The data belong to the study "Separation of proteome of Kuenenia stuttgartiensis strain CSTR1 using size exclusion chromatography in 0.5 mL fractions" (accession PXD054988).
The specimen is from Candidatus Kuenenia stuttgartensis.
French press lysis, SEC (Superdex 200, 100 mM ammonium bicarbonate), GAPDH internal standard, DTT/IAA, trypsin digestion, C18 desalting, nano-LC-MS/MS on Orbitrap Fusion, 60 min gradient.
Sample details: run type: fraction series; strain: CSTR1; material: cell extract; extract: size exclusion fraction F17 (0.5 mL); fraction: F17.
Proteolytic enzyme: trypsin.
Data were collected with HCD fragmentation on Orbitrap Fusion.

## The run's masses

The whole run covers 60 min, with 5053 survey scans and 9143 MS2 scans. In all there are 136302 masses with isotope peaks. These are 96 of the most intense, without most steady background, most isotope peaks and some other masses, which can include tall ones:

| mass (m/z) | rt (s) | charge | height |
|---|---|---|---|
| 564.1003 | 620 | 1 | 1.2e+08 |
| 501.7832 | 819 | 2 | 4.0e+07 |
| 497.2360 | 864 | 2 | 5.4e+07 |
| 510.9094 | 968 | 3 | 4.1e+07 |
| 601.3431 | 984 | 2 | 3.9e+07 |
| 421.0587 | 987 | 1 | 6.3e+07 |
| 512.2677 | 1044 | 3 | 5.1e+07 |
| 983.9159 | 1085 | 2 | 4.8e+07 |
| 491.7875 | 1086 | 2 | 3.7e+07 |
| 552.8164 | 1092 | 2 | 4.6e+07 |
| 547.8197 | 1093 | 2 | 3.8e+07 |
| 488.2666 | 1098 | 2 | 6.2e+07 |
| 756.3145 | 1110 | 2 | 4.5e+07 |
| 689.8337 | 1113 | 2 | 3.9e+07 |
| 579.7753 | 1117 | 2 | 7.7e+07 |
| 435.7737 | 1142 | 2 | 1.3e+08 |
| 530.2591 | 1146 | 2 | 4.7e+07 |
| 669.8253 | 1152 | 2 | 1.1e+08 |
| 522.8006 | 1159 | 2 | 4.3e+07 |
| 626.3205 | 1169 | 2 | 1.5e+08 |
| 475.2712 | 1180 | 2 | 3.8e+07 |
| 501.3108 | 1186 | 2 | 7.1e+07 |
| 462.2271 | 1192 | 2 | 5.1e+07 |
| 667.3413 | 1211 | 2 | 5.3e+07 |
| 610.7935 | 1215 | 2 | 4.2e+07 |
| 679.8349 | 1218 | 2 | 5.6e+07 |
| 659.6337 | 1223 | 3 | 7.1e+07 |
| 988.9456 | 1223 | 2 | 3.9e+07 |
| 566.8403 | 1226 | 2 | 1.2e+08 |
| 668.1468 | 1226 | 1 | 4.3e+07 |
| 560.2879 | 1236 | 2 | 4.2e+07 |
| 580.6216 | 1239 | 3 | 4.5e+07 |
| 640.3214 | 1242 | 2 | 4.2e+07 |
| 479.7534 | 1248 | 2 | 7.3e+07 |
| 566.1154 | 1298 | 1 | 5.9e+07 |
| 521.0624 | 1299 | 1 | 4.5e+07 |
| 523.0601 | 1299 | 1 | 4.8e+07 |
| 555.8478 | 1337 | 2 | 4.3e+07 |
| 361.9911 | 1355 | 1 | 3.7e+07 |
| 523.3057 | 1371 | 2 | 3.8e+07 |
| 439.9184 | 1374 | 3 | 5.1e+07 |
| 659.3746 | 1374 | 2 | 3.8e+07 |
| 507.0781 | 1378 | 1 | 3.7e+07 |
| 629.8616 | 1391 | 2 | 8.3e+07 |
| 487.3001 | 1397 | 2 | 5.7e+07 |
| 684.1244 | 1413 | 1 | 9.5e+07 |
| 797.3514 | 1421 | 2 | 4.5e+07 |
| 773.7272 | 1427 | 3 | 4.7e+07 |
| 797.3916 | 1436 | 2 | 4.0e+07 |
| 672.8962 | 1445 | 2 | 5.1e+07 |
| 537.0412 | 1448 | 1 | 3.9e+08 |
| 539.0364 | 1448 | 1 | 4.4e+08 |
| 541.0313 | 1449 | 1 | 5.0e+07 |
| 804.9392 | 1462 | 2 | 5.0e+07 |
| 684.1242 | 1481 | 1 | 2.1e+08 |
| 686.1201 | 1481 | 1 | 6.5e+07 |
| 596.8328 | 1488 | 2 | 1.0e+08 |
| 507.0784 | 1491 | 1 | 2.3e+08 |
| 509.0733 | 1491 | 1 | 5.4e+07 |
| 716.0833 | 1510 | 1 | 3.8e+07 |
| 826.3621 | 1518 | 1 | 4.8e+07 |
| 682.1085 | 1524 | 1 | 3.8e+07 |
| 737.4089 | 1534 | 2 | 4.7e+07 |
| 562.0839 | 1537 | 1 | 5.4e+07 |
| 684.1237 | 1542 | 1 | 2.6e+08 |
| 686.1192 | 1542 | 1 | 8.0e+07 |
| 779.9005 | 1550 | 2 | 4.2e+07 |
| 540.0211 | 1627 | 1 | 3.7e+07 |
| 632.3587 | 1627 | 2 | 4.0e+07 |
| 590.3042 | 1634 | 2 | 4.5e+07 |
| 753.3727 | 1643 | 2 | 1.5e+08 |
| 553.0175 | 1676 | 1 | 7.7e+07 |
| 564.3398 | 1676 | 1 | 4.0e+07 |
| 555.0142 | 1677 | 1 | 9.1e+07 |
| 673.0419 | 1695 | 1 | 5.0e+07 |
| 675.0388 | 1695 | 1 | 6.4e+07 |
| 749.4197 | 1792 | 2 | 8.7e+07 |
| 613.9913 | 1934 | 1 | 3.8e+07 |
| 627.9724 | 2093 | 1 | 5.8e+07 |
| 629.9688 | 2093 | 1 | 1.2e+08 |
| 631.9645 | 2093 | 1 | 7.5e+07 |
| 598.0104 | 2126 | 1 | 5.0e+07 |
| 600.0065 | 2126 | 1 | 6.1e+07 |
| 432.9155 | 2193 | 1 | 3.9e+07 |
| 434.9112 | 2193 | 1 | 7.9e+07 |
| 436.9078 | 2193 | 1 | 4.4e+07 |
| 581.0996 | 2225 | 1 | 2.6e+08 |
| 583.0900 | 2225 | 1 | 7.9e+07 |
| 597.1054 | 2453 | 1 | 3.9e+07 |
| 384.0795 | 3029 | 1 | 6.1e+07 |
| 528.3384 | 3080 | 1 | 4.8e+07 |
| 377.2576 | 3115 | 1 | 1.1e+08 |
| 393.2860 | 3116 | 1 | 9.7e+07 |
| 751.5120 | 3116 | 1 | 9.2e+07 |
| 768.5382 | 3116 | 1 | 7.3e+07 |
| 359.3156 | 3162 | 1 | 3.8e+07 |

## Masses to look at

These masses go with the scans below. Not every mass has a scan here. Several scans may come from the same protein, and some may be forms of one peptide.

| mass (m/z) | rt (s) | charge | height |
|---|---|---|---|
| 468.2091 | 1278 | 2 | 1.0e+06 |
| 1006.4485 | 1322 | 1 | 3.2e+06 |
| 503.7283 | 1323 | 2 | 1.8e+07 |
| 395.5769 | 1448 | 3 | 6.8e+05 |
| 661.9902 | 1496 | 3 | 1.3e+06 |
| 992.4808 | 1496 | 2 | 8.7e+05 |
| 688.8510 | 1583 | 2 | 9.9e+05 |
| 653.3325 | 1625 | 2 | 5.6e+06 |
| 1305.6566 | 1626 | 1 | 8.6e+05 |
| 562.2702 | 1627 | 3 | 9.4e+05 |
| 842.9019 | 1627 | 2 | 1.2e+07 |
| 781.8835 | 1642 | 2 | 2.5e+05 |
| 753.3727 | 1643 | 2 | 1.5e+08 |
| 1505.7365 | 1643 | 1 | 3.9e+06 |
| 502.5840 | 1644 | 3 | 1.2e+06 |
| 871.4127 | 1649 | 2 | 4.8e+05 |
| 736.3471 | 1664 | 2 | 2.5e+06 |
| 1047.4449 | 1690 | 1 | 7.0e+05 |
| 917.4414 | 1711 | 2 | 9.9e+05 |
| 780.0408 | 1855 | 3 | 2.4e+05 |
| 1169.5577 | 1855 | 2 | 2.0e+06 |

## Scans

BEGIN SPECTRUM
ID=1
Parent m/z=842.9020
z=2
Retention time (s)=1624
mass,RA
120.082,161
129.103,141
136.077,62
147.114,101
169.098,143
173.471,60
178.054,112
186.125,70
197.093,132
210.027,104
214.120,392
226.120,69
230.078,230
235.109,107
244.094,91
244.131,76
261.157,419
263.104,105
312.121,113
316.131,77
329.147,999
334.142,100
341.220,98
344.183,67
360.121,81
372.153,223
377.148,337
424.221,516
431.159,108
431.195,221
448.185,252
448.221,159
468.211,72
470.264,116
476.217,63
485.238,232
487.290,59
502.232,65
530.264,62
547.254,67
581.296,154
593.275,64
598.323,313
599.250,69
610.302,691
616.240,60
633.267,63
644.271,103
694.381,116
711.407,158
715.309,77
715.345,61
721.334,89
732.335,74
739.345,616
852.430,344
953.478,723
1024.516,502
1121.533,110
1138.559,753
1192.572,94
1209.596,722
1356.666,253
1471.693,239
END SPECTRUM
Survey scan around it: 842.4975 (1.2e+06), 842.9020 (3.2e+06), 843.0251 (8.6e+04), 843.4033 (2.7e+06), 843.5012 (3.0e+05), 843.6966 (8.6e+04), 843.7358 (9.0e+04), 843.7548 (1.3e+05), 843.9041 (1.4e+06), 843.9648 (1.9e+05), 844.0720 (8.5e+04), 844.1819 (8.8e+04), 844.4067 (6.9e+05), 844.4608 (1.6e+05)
Ions assigned: 147.114: y1 +K; 261.157: y2 +N; 424.221: y3 +Y; 610.302: y4 +W; 739.345: y5 +E; 852.430: y6 +I; 953.478: y7 +T; 1024.516: y8 +A; 1138.559: y9 +N; 1209.596: y10 +A; 1356.666: y11 +F; 1471.693: y12 +D; 214.120: b2 +VN; 329.147: b3 +D; 476.217: b4 +F; 547.254: b5 +A; 732.335: b7 +NA; 129.103: y1-H2O; 244.131: y2-NH3; 593.275: y4-NH3; 721.334: y5-H2O; 1121.533: y9-NH3; 1192.572: y10-NH3; 197.093: b2-NH3; 312.121: b3-NH3; 644.271: b6-NH3; 715.309: b7-NH3; 186.125: a2; 448.221: a4; 230.078: internal ND; 235.109: internal DF-CO; 263.104: internal DF; 316.131: internal EW; 334.142: internal DFA; 344.183: internal TIE; 377.148: internal NDF; 448.185: internal NDFA; 530.264: internal TIEW; 120.082: imm F; 136.077: imm Y
Likeliest peptide: VNDFANATIEWYNK 99%

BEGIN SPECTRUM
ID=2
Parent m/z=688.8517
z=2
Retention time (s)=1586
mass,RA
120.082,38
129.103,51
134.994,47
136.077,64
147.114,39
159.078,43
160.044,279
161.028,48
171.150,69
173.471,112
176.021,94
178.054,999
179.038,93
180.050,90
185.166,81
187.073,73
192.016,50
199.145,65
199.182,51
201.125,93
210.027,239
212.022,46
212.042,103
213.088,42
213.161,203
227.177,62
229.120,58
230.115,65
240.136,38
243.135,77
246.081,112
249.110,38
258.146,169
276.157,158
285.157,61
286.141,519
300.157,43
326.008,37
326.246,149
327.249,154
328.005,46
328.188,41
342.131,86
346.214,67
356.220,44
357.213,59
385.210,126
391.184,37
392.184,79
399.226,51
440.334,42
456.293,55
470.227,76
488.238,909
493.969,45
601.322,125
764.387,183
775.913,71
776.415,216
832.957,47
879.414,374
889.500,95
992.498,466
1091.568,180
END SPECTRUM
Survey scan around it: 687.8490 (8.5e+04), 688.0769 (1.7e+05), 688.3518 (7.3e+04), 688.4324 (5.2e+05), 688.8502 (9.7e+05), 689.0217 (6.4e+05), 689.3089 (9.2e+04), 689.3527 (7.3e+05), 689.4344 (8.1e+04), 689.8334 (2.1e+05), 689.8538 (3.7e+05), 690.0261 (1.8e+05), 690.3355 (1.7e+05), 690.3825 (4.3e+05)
Ions assigned: 147.114: y1 +K; 276.157: y2 +E; 391.184: y3 +D; 488.238: y4 +P; 601.322: y5 +L; 764.387: y6 +Y; 879.414: y7 +D; 992.498: y8 +L; 1091.568: y9 +V; 187.073: b2 +AD; 286.141: b3 +V; 385.210: b4 +V; 129.103: y1-H2O; 470.227: y4-H2O; 159.078: a2; 258.146: a3; 357.213: a4; 171.150: internal VV-CO; 185.166: internal VL-CO; 199.145: internal VV; 201.125: internal LD-CO; 213.088: internal PD; 213.161: internal VL; 229.120: internal LD; 328.188: internal VLD; 342.131: internal PDE; 392.184: internal LDY; 136.077: imm Y
Likeliest peptide: ADVVLDYLPDEK 99%

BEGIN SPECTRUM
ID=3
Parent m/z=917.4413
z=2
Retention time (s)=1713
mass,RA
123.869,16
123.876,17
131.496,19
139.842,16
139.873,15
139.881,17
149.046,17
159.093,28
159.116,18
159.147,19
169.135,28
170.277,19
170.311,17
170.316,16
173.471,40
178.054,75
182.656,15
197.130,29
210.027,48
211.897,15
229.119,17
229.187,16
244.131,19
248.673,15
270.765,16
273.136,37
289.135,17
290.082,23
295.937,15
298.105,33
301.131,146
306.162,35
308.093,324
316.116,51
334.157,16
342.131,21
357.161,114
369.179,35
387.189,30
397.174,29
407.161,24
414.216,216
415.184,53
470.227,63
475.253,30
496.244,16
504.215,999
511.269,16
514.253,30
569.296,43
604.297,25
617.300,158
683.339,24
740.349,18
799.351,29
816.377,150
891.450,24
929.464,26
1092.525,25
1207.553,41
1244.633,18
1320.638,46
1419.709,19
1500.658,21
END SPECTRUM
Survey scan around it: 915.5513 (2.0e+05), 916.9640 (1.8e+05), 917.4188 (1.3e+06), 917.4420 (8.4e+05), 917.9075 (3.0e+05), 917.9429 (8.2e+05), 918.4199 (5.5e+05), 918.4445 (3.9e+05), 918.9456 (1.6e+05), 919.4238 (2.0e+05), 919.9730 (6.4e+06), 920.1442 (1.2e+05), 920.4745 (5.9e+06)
Ions assigned: 475.253: y4; 604.297: y5 +E; 816.377: y7 +PD; 929.464: y8 +L; 1092.525: y9 +Y; 1207.553: y10 +D; 1320.638: y11 +L; 1419.709: y12 +V; 316.116: b3 +EAD; 415.184: b4 +V; 514.253: b5 +V; 799.351: y7-NH3; 298.105: b3-H2O; 397.174: b4-H2O; 496.244: b5-H2O; 387.189: a4
Likeliest peptide: EADVVLDYLPDEKVND 99%

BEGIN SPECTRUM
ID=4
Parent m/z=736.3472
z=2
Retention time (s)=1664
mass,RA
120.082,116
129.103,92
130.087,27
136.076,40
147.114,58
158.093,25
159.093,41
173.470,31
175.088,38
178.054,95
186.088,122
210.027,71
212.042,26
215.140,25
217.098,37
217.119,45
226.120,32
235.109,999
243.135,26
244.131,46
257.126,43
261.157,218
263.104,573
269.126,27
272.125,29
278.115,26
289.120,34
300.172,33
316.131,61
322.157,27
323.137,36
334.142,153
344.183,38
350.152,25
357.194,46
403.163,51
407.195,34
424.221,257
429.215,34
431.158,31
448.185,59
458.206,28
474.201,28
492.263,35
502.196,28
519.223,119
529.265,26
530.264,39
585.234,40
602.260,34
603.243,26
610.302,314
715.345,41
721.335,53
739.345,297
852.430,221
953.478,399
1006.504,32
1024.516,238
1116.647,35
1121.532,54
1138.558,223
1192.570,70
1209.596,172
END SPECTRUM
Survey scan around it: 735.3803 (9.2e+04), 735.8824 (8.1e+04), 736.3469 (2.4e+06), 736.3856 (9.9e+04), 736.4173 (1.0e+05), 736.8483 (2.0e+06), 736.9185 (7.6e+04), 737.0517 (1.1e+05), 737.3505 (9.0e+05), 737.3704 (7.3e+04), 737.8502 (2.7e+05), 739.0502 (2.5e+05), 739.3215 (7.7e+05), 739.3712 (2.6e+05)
Compared with scan 1, the neutral mass is about 213.11 Da lighter. The peaks in common include that scan's y3, y4, y5, y6, y7, y8, y9 and y10. Moved by the same mass: that scan's b4 to 263.104 (b2 here), b5 to 334.142 (b3 here), b7 to 519.223 (b5 here).
Ions assigned: 147.114: y1 +K; 261.157: y2 +N; 424.221: y3 +Y; 610.302: y4 +W; 739.345: y5 +E; 852.430: y6 +I; 953.478: y7 +T; 1024.516: y8 +A; 1138.558: y9 +N; 1209.596: y10 +A; 263.104: b2 +DF; 334.142: b3 +A; 448.185: b4 +N; 519.223: b5 +A; 129.103: y1-H2O; 130.087: y1-NH3; 244.131: y2-NH3; 407.195: y3-NH3; 721.335: y5-H2O; 1006.504: y8-H2O; 1121.532: y9-NH3; 1192.570: y10-NH3; 316.131: b3-H2O; 431.158: b4-NH3; 502.196: b5-NH3; 602.260: b6-H2O; 603.243: b6-NH3; 715.345: b7-H2O; 235.109: a2; 158.093: internal AN-CO; 186.088: internal AN; 215.140: internal TI; 243.135: internal IE; 257.126: internal ANA; 278.115: internal YN; 322.157: internal WY-CO; 344.183: internal TIE; 350.152: internal WY; 429.215: internal IEW; 530.264: internal TIEW; 120.082: imm F; 136.076: imm Y; 159.093: imm W
Likeliest peptide: DFANATIEWYNK 99%

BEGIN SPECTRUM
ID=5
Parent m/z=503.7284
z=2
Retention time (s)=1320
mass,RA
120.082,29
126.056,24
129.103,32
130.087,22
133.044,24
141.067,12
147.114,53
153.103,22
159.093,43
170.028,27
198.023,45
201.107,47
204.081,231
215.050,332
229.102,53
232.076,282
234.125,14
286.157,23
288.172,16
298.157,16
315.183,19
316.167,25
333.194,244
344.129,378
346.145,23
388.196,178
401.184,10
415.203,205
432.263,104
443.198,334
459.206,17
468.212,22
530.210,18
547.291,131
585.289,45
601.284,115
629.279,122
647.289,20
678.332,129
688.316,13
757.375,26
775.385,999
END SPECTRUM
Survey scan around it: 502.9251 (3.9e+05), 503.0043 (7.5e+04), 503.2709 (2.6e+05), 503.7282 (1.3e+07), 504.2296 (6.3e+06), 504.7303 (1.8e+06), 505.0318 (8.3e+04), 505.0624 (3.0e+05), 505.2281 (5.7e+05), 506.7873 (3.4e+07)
Ions assigned: 147.114: y1 +K; 333.194: y2 +W; 432.263: y3 +V; 547.291: y4 +D; 678.332: y5 +M; 775.385: y6 +P; 388.196: y6 2+; 468.212: y7 2+ +C[Carbamidomethyl]; 232.076: b2 +AC[Carbamidomethyl]; 129.103: y1-H2O; 130.087: y1-NH3; 315.183: y2-H2O; 316.167: y2-NH3; 757.375: y6-H2O; 459.206: y7-H2O 2+; 204.081: a2; 201.107: internal PM-CO; 229.102: internal PM; 286.157: internal VW; 344.129: internal PMD; 346.145: internal MDV; 401.184: internal DVW; 443.198: internal PMDV; 629.279: internal PMDVW; 133.044: imm C(cam); 159.093: imm W
Likeliest peptide: AC[Carbamidomethyl]PMDVWK 99%

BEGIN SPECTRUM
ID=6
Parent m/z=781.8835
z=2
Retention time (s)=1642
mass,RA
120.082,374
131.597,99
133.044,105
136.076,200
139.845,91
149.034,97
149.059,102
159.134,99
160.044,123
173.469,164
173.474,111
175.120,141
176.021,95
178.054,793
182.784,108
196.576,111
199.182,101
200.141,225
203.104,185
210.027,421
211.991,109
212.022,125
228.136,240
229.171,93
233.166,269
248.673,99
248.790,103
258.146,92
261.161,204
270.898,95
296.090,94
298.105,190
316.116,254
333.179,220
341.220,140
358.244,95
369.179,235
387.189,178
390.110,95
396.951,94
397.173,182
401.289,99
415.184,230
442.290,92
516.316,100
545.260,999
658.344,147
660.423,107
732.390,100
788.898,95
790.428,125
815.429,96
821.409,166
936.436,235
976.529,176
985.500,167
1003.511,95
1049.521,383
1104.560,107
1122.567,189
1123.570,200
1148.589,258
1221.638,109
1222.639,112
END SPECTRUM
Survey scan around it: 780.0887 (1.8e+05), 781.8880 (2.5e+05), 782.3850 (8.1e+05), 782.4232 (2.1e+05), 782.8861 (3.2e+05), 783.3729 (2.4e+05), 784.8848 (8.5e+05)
Ions assigned: 333.179: y2 +E[Carbamidomethyl]K; 545.260: y4 +PD; 658.344: y5 +L; 821.409: y6 +Y; 936.436: y7 +D; 1049.521: y8 +L; 1148.589: y9 +V; 316.116: b3 +EAD; 415.184: b4 +V; 298.105: b3-H2O; 397.173: b4-H2O; 387.189: a4; 136.076: imm Y
Likeliest peptide: EADVVLDYLPDE[Carbamidomethyl]K 45%; else EADVVLDYLPD[Carbamidomethyl]EK 25%
Positional isomers that this scan does not fully resolve.

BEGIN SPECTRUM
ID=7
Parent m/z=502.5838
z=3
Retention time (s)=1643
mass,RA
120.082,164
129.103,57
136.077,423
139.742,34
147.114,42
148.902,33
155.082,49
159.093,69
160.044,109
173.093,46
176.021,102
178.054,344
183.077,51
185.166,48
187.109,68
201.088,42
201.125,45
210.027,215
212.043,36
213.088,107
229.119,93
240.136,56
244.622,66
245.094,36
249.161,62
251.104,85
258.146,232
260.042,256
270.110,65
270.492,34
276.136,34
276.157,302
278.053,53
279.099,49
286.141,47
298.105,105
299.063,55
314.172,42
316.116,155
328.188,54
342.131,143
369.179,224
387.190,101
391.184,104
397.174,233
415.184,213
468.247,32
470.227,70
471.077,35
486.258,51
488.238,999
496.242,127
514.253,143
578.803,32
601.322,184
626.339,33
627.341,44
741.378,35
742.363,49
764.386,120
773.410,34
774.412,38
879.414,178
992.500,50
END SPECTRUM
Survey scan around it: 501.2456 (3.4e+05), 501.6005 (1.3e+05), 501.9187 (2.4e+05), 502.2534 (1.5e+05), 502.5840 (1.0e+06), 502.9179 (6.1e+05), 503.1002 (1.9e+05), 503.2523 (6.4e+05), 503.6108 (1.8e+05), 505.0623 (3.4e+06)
Against scan 2, the neutral mass is about 129.04 Da heavier. Recurring here: that scan's y1, y2, y3, y4, y5, y6, y7 and y8. Moved by the same mass: scan 2's b2 to 316.116 (b3 here), b3 to 415.184 (b4 here), b4 to 514.253 (b5 here).
Ions assigned: 147.114: y1 +K; 276.157: y2 +E; 391.184: y3 +D; 488.238: y4 +P; 244.622: y4 2+; 601.322: y5 +L; 764.386: y6 +Y; 879.414: y7 +D; 992.500: y8 +L; 201.088: b2 +EA; 316.116: b3 +D; 415.184: b4 +V; 514.253: b5 +V; 627.341: b6 +L; 742.363: b7 +D; 129.103: y1-H2O; 258.146: y2-H2O; 470.227: y4-H2O; 183.077: b2-H2O; 298.105: b3-H2O; 397.174: b4-H2O; 496.242: b5-H2O; 173.093: a2; 387.190: a4; 486.258: a5; 201.125: internal LD-CO; 213.088: internal PD; 229.119: internal LD; 251.104: internal DY-CO; 279.099: internal DY; 286.141: internal ADV; 314.172: internal DVV; 328.188: internal VLD; 342.131: internal PDE; 136.077: imm Y
Likeliest peptide: EADVVLDYLPDEK 99%

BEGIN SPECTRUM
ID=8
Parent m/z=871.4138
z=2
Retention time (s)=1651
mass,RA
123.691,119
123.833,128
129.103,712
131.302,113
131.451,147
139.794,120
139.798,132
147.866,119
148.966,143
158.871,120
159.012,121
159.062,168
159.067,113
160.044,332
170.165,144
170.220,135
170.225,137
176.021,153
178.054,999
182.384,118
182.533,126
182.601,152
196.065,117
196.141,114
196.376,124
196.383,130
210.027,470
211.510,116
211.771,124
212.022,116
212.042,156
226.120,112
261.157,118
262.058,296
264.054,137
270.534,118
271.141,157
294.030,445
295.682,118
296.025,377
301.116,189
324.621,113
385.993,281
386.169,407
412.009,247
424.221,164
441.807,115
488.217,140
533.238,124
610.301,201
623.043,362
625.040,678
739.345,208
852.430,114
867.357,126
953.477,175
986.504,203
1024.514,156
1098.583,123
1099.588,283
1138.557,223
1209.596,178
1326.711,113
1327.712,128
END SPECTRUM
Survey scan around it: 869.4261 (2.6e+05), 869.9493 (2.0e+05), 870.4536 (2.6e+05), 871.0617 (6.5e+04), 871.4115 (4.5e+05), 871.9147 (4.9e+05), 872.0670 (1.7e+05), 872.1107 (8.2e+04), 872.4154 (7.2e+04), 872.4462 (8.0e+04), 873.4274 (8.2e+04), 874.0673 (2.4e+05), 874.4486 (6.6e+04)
Relative to scan 1, this peptide measures about 57.02 Da heavier. The peaks in common include scan 1's y3, y4, y5, y6, y7, y8, y9 and y10. Moved by the same mass: scan 1's b2 to 271.141, b3 to 386.169, b4 to 533.238.
Ions assigned: 261.157: y2 +NK; 424.221: y3 +Y; 610.301: y4 +W; 739.345: y5 +E; 852.430: y6 +I; 953.477: y7 +T; 1024.514: y8 +A; 1138.557: y9 +N; 1209.596: y10 +A; 271.141: b2 +[Carbamidomethyl]-VN; 386.169: b3 +D; 533.238: b4 +F; 129.103: a1
Likeliest peptide: [Carbamidomethyl]-VNDFANATIEWYNK 75%

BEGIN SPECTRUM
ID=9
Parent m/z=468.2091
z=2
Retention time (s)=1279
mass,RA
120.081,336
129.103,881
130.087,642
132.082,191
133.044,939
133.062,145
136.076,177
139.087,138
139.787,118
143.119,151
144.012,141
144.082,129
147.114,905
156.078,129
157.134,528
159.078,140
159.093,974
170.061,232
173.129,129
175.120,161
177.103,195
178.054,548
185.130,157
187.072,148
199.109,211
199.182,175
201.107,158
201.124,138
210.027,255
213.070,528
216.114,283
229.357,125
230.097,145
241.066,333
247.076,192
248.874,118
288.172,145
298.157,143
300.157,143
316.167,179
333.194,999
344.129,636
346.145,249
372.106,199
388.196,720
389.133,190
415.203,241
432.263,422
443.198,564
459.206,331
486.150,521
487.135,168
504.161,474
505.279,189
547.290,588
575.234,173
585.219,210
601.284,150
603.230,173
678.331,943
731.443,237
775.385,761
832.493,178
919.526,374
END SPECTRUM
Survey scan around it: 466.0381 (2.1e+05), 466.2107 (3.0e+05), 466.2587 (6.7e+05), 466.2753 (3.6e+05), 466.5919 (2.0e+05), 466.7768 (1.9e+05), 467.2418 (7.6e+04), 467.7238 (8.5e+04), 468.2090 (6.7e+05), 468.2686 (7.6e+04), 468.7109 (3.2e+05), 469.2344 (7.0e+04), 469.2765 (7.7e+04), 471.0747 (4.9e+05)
Compared with scan 5, the neutral mass is about 71.04 Da lighter. Recurring here: that scan's y1, y2, y3, y4, y5, y6 and y6 2+.
Ions assigned: 147.114: y1 +K; 333.194: y2 +W; 432.263: y3 +V; 547.290: y4 +D; 678.331: y5 +M; 775.385: y6 +P; 388.196: y6 2+; 389.133: b3 +C[Carbamidomethyl]PM; 504.161: b4 +D; 603.230: b5 +V; 129.103: y1-H2O; 130.087: y1-NH3; 316.167: y2-NH3; 486.150: b4-H2O; 585.219: b5-H2O; 133.044: a1; 230.097: a2; 575.234: a5; 459.206: precursor-H2O 2+; 247.076: internal MD; 344.129: internal PMD; 346.145: internal MDV; 443.198: internal PMDV; 159.093: imm W
Likeliest peptide: C[Carbamidomethyl]PMDVWK 99%

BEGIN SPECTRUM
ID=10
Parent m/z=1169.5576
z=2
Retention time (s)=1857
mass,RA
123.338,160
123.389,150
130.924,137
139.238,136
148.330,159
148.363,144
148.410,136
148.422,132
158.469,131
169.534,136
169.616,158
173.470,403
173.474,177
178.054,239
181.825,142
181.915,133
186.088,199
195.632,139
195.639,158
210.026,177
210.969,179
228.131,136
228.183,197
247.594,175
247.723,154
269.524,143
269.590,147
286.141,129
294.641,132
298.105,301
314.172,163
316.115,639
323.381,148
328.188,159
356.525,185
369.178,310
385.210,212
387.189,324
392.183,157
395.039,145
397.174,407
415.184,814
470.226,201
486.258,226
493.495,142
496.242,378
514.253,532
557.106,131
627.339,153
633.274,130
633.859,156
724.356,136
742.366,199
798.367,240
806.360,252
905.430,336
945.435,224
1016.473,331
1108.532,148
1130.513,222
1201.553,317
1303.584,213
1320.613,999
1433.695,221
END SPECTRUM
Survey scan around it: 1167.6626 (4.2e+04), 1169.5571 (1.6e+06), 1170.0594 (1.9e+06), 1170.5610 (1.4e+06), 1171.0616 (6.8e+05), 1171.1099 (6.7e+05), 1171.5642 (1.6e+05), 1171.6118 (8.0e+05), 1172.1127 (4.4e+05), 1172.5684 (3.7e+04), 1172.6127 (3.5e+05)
Relative to scan 3, the neutral mass is about 504.23 Da heavier. The peaks in common include scan 3's b3, b4 and b5. Moved by the same mass: that scan's y5 to 1108.532 (y10 here), y7 to 1320.613 (y12 here), y8 to 1433.695 (y13 here).
Ions assigned: 1108.532: y10; 1320.613: y12 +PD; 1433.695: y13 +L; 316.115: b3 +EAD; 415.184: b4 +V; 514.253: b5 +V; 627.339: b6 +L; 742.366: b7 +D; 905.430: b8 +Y; 1303.584: y12-NH3; 298.105: b3-H2O; 397.174: b4-H2O; 496.242: b5-H2O; 724.356: b7-H2O; 387.189: a4; 486.258: a5; 286.141: internal ADV; 314.172: internal DVV; 328.188: internal VLD; 385.210: internal ADVV; 392.183: internal LDY; 470.226: internal PDEK
Likeliest peptide: EADVVLDYLPDEKVNDFANAT 90%

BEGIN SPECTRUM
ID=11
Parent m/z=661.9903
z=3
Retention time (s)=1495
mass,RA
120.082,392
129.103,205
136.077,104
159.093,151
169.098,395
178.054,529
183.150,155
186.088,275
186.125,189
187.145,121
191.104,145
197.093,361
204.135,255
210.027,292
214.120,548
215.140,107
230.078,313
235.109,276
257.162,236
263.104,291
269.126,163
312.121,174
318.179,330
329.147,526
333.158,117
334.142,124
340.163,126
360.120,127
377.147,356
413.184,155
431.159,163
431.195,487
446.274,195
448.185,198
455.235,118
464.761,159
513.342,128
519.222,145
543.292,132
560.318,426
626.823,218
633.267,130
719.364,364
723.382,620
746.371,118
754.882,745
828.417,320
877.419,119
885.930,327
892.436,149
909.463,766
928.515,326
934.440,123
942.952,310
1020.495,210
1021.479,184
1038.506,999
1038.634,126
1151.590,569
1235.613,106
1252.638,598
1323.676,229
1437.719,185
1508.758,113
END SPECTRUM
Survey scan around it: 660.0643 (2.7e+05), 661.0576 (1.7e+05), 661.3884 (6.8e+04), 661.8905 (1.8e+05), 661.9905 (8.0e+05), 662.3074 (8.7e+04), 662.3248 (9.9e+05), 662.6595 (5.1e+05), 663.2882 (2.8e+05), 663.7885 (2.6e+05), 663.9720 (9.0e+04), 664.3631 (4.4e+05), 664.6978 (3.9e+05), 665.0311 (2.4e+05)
Compared with scan 1, this peptide measures about 299.16 Da heavier. Shared peaks include scan 1's b2 and b3. Moved by the same mass: scan 1's y1 to 446.274 (y4 here), y2 to 560.318 (y5 here), y3 to 723.382 (y6 here), y4 to 909.463 (y7 here), y5 to 1038.506 (y8 here).
Ions assigned: 204.135: y2 +GK; 318.179: y3 +N; 446.274: y4 +K; 560.318: y5 +N; 723.382: y6 +Y; 909.463: y7 +W; 455.235: y7 2+; 1038.506: y8 +E; 1151.590: y9 +I; 1252.638: y10 +T; 626.823: y10 2+; 1323.676: y11 +A; 1437.719: y12 +N; 719.364: y12 2+; 1508.758: y13 +A; 754.882: y13 2+; 828.417: y14 2+ +F; 885.930: y15 2+ +D; 942.952: y16 2+ +N; 214.120: b2 +VN; 329.147: b3 +D; 129.103: y1-H2O; 543.292: y5-NH3; 892.436: y7-NH3; 1020.495: y8-H2O; 1021.479: y8-NH3; 1235.613: y10-NH3; 746.371: y13-NH3 2+; 877.419: y15-NH3 2+; 934.440: y16-NH3 2+; 197.093: b2-NH3; 312.121: b3-NH3; 186.125: a2; 186.088: internal AN; 187.145: internal TI-CO; 215.140: internal TI; 230.078: internal ND; 235.109: internal DF-CO; 263.104: internal DF; 333.158: internal FAN; 334.142: internal DFA; 377.147: internal NDF; 448.185: internal NDFA; 120.082: imm F; 136.077: imm Y; 159.093: imm W
Likeliest peptide: VNDFANATIEWYNKNGK 99%

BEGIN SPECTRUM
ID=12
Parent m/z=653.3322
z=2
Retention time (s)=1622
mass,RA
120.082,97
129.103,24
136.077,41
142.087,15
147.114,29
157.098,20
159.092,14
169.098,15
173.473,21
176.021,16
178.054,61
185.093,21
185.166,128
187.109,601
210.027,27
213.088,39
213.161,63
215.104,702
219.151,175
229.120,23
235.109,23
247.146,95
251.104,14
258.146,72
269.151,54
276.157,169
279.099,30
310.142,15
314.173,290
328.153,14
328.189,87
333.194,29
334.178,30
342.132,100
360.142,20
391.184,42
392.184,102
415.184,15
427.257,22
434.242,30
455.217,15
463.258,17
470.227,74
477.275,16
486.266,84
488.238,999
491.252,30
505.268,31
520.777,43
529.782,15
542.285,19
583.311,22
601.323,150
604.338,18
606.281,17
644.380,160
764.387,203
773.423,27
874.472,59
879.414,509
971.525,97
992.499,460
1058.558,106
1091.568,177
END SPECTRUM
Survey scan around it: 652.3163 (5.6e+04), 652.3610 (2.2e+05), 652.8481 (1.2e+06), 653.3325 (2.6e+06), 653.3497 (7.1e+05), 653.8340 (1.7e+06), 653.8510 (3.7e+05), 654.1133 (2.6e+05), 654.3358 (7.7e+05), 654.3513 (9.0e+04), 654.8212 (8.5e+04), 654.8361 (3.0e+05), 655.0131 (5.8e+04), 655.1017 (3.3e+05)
Compared with scan 2, the neutral mass is about 71.04 Da lighter. The peaks in common include that scan's y2, y3, y4, y5, y6, y7, y8 and y9. Shifted by that mass: that scan's b3 to 215.104 (b2 here), b4 to 314.173 (b3 here).
Ions assigned: 147.114: y1 +K; 276.157: y2 +E; 391.184: y3 +D; 488.238: y4 +P; 601.323: y5 +L; 764.387: y6 +Y; 879.414: y7 +D; 992.499: y8 +L; 1091.568: y9 +V; 215.104: b2 +DV; 314.173: b3 +V; 427.257: b4 +L; 542.285: b5 +D; 129.103: y1-H2O; 258.146: y2-H2O; 470.227: y4-H2O; 583.311: y5-H2O; 187.109: a2; 185.093: internal PD-CO; 185.166: internal VL-CO; 213.088: internal PD; 213.161: internal VL; 229.120: internal LD; 251.104: internal DY-CO; 279.099: internal DY; 328.189: internal VLD; 342.132: internal PDE; 392.184: internal LDY; 455.217: internal LPDE; 491.252: internal VLDY; 505.268: internal LDYL; 136.077: imm Y
Likeliest peptide: DVVLDYLPDEK 99%

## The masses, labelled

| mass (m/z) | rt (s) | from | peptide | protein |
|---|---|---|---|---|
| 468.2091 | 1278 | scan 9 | C[Carbamidomethyl]PMDVWK | asrC |
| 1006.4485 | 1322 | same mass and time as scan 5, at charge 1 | AC[Carbamidomethyl]PMDVWK | asrC |
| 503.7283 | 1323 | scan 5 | AC[Carbamidomethyl]PMDVWK | asrC |
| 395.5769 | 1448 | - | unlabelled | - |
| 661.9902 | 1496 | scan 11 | VNDFANATIEWYNKNGK | asrC |
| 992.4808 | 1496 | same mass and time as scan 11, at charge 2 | VNDFANATIEWYNKNGK | asrC |
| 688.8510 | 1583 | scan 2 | ADVVLDYLPDEK | asrC |
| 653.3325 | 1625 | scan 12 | DVVLDYLPDEK | asrC |
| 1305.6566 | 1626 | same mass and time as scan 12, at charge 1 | DVVLDYLPDEK | asrC |
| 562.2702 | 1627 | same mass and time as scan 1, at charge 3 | VNDFANATIEWYNK | asrC |
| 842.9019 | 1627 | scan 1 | VNDFANATIEWYNK | asrC |
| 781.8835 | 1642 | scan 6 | EADVVLDYLPDE[Carbamidomethyl]K (only a guess) | asrC, if the peptide is right |
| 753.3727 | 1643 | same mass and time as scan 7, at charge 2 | EADVVLDYLPDEK | asrC |
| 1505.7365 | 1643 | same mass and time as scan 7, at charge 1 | EADVVLDYLPDEK | asrC |
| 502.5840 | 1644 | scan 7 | EADVVLDYLPDEK | asrC |
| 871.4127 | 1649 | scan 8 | [Carbamidomethyl]-VNDFANATIEWYNK (uncertain) | asrC, if the peptide is right |
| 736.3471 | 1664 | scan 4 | DFANATIEWYNK | asrC |
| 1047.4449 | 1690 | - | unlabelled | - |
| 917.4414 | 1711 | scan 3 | EADVVLDYLPDEKVND | asrC |
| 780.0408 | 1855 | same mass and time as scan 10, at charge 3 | EADVVLDYLPDEKVNDFANAT | asrC |
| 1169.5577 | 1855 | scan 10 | EADVVLDYLPDEKVNDFANAT | asrC |

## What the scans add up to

- Scans 1, 2, 3, 4, 5, 7, 9, 10, 11 and 12: 10 peptides of Dissimilatory sulfite reductase (Desulfoviridin), alpha and beta subunits (asrC, Q1Q5M8, Kuenenia stuttgartiensis). These scans cover residues 212-219 and 239-268 of its 296 residues. Scans 6 and 8 may belong here too.